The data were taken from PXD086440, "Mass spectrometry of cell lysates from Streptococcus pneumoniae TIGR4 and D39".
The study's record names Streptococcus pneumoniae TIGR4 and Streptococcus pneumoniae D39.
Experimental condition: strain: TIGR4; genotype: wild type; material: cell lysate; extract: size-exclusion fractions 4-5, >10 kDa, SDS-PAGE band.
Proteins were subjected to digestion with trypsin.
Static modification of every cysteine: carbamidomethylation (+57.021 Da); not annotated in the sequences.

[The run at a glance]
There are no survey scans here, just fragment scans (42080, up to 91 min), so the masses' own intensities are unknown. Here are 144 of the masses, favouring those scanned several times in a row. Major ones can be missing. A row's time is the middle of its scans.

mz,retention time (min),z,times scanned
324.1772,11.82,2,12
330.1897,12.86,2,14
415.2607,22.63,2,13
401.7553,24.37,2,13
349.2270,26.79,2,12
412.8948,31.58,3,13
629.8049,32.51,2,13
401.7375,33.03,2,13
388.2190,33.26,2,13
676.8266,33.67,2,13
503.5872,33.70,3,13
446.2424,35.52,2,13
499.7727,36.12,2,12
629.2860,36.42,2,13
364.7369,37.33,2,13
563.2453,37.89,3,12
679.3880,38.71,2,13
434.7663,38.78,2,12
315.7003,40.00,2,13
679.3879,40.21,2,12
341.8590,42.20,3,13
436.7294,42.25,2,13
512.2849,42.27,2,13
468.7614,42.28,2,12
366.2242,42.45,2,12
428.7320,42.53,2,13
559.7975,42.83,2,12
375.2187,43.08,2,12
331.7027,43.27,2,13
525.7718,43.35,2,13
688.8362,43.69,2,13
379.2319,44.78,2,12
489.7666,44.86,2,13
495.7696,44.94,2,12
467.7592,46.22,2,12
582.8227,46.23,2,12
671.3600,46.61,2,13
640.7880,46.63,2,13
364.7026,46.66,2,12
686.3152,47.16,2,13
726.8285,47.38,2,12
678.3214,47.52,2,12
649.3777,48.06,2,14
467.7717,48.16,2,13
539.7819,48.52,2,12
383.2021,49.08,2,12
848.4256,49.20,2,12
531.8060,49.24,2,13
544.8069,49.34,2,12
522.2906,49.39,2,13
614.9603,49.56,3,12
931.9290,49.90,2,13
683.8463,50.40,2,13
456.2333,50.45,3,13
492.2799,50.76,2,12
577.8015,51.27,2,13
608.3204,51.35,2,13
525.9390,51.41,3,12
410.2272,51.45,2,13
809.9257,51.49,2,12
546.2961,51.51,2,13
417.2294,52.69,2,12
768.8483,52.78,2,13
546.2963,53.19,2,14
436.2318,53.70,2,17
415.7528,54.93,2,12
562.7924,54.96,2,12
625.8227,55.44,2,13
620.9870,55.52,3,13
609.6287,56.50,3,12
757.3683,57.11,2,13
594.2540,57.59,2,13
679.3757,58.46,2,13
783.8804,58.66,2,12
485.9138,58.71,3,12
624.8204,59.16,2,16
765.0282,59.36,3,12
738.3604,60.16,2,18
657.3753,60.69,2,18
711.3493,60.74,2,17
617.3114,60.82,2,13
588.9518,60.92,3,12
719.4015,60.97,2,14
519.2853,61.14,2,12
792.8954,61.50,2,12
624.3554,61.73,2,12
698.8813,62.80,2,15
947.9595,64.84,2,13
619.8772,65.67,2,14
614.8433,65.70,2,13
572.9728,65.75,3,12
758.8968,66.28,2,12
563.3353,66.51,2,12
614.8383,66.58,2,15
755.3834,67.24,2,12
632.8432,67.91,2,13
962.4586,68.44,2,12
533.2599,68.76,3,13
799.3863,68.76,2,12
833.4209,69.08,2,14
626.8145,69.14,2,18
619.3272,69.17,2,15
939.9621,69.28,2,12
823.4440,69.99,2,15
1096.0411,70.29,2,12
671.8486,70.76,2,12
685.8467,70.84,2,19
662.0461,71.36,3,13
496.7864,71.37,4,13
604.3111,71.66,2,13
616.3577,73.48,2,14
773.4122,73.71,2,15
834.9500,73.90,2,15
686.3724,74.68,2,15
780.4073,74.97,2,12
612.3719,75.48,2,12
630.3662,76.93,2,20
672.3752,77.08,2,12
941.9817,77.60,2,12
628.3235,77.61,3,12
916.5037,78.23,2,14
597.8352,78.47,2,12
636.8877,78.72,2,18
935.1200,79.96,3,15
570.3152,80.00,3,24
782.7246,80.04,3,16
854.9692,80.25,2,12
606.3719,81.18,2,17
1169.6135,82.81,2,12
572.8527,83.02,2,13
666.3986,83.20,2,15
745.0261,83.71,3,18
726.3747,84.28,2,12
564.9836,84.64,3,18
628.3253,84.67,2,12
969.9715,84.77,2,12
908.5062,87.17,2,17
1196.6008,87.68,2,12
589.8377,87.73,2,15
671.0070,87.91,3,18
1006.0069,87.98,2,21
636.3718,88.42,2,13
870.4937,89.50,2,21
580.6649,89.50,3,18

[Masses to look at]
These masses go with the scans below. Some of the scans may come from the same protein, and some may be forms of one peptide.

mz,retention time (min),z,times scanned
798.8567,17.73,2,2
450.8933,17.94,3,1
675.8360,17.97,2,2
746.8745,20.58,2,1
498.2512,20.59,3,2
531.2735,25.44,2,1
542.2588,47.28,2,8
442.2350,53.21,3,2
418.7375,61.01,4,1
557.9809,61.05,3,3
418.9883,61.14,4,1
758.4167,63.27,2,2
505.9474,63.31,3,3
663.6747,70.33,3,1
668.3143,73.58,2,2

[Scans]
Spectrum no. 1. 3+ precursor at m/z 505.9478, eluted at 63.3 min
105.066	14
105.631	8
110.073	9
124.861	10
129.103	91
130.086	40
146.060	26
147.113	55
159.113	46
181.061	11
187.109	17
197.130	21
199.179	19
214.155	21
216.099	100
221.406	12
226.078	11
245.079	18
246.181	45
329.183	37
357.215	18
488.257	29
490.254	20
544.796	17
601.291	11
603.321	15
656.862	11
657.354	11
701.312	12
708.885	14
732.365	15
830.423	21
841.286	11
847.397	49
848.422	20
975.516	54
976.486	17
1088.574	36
Ranked matches:
* VSQIIKDELDEVK (99%)
Source protein: DNA gyrase subunit A (gyrA, P72524)
Fragment ions:
129.103  y1-H2O
130.086  y1-NH3
147.113  y1
159.113  a2
187.109  b2
216.099  internal SQ
245.079  internal DE
246.181  y2
329.183  internal SQI
357.215  y3-H2O
488.257  y8^2
490.254  y4
544.796  y9^2
656.862  y11-NH3^2
708.885  y12^2
732.365  y6
847.397  y7
975.516  y8
1088.574  y9

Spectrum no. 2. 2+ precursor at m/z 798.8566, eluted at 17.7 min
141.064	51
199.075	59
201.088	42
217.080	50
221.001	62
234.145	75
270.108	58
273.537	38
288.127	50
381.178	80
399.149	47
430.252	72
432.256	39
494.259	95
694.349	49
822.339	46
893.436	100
Ranked matches:
* ASETDAEAQAELM(+15.99)SK (90%)
Source protein: DNA gyrase subunit A (gyrA, P72524)
Fragment ions:
141.064  b2-H2O
217.080  internal SE
234.145  y2
270.108  b3-H2O
381.178  y3
494.259  y4
694.349  y6
893.436  y8

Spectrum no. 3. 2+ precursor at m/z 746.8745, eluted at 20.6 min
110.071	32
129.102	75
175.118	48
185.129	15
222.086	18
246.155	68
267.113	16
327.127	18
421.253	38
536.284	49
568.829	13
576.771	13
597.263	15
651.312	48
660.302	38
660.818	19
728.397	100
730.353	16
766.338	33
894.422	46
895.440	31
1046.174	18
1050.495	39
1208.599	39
Ranked matches:
* GVQGTGVKDDDFVR (99%)
Source protein: DNA gyrase subunit A (gyrA, P72524)
Fragment ions:
129.102  a2
175.118  y1
421.253  y3
536.284  y4
651.312  y5
660.302  y12-NH3^2
766.338  y6
894.422  y7
1208.599  y11

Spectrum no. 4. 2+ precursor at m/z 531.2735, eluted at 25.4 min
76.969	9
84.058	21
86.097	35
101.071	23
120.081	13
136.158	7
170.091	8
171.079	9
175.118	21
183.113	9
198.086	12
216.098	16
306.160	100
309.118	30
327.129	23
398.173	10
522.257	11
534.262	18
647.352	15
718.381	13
Ranked matches:
* QSQAILDMR (99%)
Source protein: DNA gyrase subunit A (gyrA, P72524)
Fragment ions:
86.097  immonium L/I
101.071  a1
175.118  y1
198.086  b2-H2O
216.098  b2
306.160  y2
327.129  b3-NH3
398.173  b4-NH3
534.262  y4
647.352  y5
718.381  y6

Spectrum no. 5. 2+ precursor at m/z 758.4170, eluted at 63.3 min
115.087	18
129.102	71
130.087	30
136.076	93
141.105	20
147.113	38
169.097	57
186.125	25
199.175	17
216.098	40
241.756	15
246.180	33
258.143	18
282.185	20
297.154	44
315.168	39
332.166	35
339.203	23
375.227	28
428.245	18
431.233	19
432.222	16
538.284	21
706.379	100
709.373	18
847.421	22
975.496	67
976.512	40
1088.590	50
Same neutral mass as scan 1, in a different charge state and at about the same time. Recurring here: scan 1's y1, y2, y8 and y9.
Ranked matches:
* VSQIIKDELDEVK (99%)
Source protein: DNA gyrase subunit A (gyrA, P72524)
Fragment ions:
129.102  y1-H2O
130.087  y1-NH3
147.113  y1
169.097  b2-H2O
216.098  internal SQ
246.180  y2
297.154  b3-H2O
315.168  b3
375.227  y3
428.245  b4
847.421  y7
975.496  y8
1088.590  y9

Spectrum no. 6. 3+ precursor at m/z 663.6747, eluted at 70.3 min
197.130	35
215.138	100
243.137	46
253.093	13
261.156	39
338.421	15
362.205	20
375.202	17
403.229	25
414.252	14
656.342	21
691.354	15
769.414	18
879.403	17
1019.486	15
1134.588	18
Ranked matches:
* ELVSTSTHDHLLFFTNK (90%)
Source protein: DNA gyrase subunit A (gyrA, P72524)
Fragment ions:
215.138  a2
243.137  b2
253.093  internal HD
261.156  y2
362.205  y3
656.342  y5
769.414  y6
1134.588  y9

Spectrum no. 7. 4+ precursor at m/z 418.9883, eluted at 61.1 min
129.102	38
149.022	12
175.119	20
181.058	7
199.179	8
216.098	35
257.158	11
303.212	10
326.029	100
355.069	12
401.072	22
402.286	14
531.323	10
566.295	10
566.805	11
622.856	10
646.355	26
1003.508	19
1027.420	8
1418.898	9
Ranked matches:
* VSQIIKDELDEVKR selected as M+1 (99%)
Source protein: DNA gyrase subunit A (gyrA, P72524)
Fragment ions:
175.119  y1
257.158  y4-H2O^2
303.212  y2
402.286  y3
531.323  y4
566.295  y9^2
622.856  y10^2
646.355  y5
1003.508  y8

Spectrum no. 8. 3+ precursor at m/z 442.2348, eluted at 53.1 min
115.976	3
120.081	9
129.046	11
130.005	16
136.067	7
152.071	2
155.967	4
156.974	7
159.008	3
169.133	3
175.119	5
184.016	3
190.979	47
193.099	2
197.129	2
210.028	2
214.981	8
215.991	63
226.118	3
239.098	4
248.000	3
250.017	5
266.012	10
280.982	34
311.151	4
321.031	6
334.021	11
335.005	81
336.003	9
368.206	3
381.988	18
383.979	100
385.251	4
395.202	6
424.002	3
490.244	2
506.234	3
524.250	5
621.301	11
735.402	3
Ranked matches:
* LKGYEIPEYGR (90%)
Source protein: DNA gyrase subunit A (gyrA, P72524)
Fragment ions:
175.119  y1
311.151  y5^2
395.202  y3
506.234  y4-H2O
524.250  y4
621.301  y5

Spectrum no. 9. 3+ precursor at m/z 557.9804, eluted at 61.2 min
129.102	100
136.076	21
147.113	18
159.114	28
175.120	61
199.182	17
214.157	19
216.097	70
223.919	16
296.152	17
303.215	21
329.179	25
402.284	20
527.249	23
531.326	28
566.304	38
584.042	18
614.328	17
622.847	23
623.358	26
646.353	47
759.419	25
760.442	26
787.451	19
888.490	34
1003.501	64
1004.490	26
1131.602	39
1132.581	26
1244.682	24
Compared with scan 1, the neutral mass is about 156.10 Da heavier. Shifted by that mass: that scan's y1 to 303.215 (y2 here), y2 to 402.284 (y3 here), y4 to 646.353 (y5 here), y7 to 1003.501 (y8 here), y8 to 1131.602 (y9 here).
Ranked matches:
* VSQIIKDELDEVKR (99%)
Source protein: DNA gyrase subunit A (gyrA, P72524)
Fragment ions:
159.114  a2
175.120  y1
216.097  internal SQ
303.215  y2
402.284  y3
531.326  y4
566.304  y9^2
614.328  y10-NH3^2
622.847  y10^2
646.353  y5
1003.501  y8
1131.602  y9
1244.682  y10

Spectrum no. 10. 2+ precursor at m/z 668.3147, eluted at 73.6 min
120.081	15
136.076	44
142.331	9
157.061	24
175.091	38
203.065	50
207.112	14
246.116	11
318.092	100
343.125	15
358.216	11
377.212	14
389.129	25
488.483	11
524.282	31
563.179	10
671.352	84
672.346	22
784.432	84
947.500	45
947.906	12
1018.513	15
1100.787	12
Ranked matches:
* SDDAYLFFTTR (99%)
Source protein: DNA gyrase subunit A (gyrA, P72524)
Fragment ions:
120.081  immonium F
136.076  immonium Y
203.065  b2
318.092  b3
377.212  y3
389.129  b4
524.282  y4
671.352  y5
784.432  y6
947.500  y7

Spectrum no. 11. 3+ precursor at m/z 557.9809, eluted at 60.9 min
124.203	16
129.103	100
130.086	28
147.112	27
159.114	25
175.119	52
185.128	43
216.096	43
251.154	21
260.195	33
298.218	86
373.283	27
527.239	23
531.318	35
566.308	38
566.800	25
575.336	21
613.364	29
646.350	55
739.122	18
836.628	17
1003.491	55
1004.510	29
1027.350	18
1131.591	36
Same precursor as scan 9 and at about the same time. The peaks in common include that scan's y1, y4, y5, y8, y9 and y9^2.
Ranked matches:
* VSQIIKDELDEVKR (90%)
Source protein: DNA gyrase subunit A (gyrA, P72524)
Fragment ions:
159.114  a2
175.119  y1
531.318  y4
566.308  y9^2
646.350  y5
1003.491  y8
1131.591  y9

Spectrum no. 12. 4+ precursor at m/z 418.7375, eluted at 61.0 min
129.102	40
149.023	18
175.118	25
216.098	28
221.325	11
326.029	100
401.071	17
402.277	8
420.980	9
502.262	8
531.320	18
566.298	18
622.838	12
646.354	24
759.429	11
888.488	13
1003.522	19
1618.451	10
The same neutral mass as scan 11, in a different charge state and at about the same time. Shared peaks include scan 11's y1, y4, y5 and y9^2.
Ranked matches:
* VSQIIKDELDEVKR (99%)
Source protein: DNA gyrase subunit A (gyrA, P72524)
Fragment ions:
175.118  y1
216.098  internal SQ
402.277  y3
502.262  y8^2
531.320  y4
566.298  y9^2
622.838  y10^2
646.354  y5
759.429  y6
888.488  y7
1003.522  y8

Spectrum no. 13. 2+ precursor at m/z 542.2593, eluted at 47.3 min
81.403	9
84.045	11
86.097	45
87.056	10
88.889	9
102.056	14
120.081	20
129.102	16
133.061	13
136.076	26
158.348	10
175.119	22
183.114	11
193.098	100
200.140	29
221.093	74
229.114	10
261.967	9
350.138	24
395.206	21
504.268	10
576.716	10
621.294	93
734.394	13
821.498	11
Relative to scan 8, this peptide measures about 241.18 Da lighter. The peaks in common include that scan's y1, y3 and y5.
Ranked matches:
* GYEIPEYGR (99%)
Source protein: DNA gyrase subunit A (gyrA, P72524)
Fragment ions:
84.045  immonium E-H2O
86.097  immonium L/I
102.056  immonium E
136.076  immonium Y
175.119  y1
193.098  a2
221.093  b2
350.138  b3
395.206  y3
621.294  y5
734.394  y6

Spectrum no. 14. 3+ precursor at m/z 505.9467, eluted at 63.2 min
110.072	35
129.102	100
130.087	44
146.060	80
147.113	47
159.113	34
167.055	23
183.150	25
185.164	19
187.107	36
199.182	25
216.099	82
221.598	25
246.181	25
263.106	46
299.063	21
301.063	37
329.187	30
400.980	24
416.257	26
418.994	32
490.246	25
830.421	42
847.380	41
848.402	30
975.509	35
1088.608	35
The same precursor as scan 1 and at about the same time. The peaks in common include scan 1's b2, y1, y2 and y4.
Ranked matches:
* VSQIIKDELDEVK (90%)
Source protein: DNA gyrase subunit A (gyrA, P72524)
Fragment ions:
129.102  y1-H2O
130.087  y1-NH3
147.113  y1
159.113  a2
187.107  b2
246.181  y2
490.246  y4

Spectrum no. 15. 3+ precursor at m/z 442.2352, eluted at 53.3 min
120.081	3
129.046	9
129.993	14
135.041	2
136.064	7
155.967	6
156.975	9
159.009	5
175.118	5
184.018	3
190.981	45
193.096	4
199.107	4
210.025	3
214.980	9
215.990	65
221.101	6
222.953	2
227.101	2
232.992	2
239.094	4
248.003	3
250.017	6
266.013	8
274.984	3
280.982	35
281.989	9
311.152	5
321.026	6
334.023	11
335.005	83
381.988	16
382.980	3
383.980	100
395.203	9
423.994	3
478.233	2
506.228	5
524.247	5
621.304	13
The same precursor as scan 8 and at about the same time. Shared peaks include scan 8's y1, y3, y4, y5 and y5^2.
Ranked matches:
* LKGYEIPEYGR (90%)
Source protein: DNA gyrase subunit A (gyrA, P72524)
Fragment ions:
175.118  y1
311.152  y5^2
395.203  y3
506.228  y4-H2O
524.247  y4
621.304  y5

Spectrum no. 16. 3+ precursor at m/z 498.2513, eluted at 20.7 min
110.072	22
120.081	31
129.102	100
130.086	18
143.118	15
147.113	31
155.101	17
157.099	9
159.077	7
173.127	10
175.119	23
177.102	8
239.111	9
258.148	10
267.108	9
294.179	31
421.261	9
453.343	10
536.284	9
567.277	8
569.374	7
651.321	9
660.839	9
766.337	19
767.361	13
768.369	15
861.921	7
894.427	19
Same neutral mass as scan 3, at another charge and at about the same time. Shared peaks include that scan's y1, y3, y4, y5, y6 and y7.
Ranked matches:
* GVQGTGVKDDDFVR (99%)
Source protein: DNA gyrase subunit A (gyrA, P72524)
Fragment ions:
120.081  immonium F
129.102  a2
157.099  b2
159.077  internal GT
175.119  y1
421.261  y3
536.284  y4
567.277  y10-H2O^2
651.321  y5
766.337  y6
894.427  y7

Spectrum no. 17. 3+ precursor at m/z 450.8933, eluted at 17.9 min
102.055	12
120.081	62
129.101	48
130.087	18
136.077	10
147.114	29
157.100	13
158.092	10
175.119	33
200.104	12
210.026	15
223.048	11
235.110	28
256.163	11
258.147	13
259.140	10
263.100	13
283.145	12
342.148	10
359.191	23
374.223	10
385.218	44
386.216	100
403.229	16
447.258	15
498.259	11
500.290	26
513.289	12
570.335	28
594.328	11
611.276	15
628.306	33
Ranked matches:
* RLDQDEFTAQK (99%)
Source protein: DNA gyrase subunit A (gyrA, P72524)
Fragment ions:
102.055  immonium E
120.081  immonium F
129.101  y1-H2O
130.087  y1-NH3
147.114  y1
258.147  y2-NH3
385.218  b3
447.258  y4
594.328  y5
611.276  b5-NH3
628.306  b5

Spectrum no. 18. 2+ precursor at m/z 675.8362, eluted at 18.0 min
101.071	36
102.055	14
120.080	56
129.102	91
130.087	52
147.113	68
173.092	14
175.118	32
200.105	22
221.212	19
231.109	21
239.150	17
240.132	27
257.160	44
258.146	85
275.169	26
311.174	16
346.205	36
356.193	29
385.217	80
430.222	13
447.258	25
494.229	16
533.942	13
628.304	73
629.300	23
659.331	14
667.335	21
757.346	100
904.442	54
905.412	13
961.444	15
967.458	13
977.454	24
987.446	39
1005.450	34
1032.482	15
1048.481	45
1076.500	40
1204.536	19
The same neutral mass as scan 17, in a different charge state and at about the same time. Shared peaks include that scan's b3, b5, y1 and y4.
Ranked matches:
* RLDQDEFTAQK (99%)
Source protein: DNA gyrase subunit A (gyrA, P72524)
Fragment ions:
101.071  immonium Q
102.055  immonium E
120.080  immonium F
129.102  y1-H2O
130.087  y1-NH3
147.113  y1
173.092  internal TA
257.160  y2-H2O
258.146  y2-NH3
275.169  y2
346.205  y3
385.217  b3
430.222  y4-NH3
447.258  y4
494.229  b8-H2O^2
628.304  b5
667.335  precursor-NH3^2
757.346  b6
987.446  b8-H2O
1005.450  b8
1076.500  b9
1204.536  b10

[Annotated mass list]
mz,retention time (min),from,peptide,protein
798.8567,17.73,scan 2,ASETDAEAQAELM(+15.99)SK,gyrA
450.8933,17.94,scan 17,RLDQDEFTAQK,gyrA
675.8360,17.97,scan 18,RLDQDEFTAQK,gyrA
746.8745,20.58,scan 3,GVQGTGVKDDDFVR,gyrA
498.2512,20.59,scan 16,GVQGTGVKDDDFVR,gyrA
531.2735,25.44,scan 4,QSQAILDMR,gyrA
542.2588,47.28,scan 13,GYEIPEYGR,gyrA
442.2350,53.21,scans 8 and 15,LKGYEIPEYGR,gyrA
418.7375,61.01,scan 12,VSQIIKDELDEVKR,gyrA
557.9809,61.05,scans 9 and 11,VSQIIKDELDEVKR,gyrA
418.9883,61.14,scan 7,VSQIIKDELDEVKR selected as M+1,gyrA
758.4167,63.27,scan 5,VSQIIKDELDEVK,gyrA
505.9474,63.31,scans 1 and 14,VSQIIKDELDEVK,gyrA
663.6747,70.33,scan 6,ELVSTSTHDHLLFFTNK,gyrA
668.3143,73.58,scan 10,SDDAYLFFTTR,gyrA

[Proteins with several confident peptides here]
- Scans 1, 2, 3, 4, 5, 6, 7, 8, 9, 10, 11, 12, 13, 14, 15, 16, 17 and 18: 10 peptides of DNA gyrase subunit A (gyrA, P72524). These scans cover residues 396-410, 417-425, 461-474, 515-525, 530-560, 566-576 and 606-616 of its 822 residues.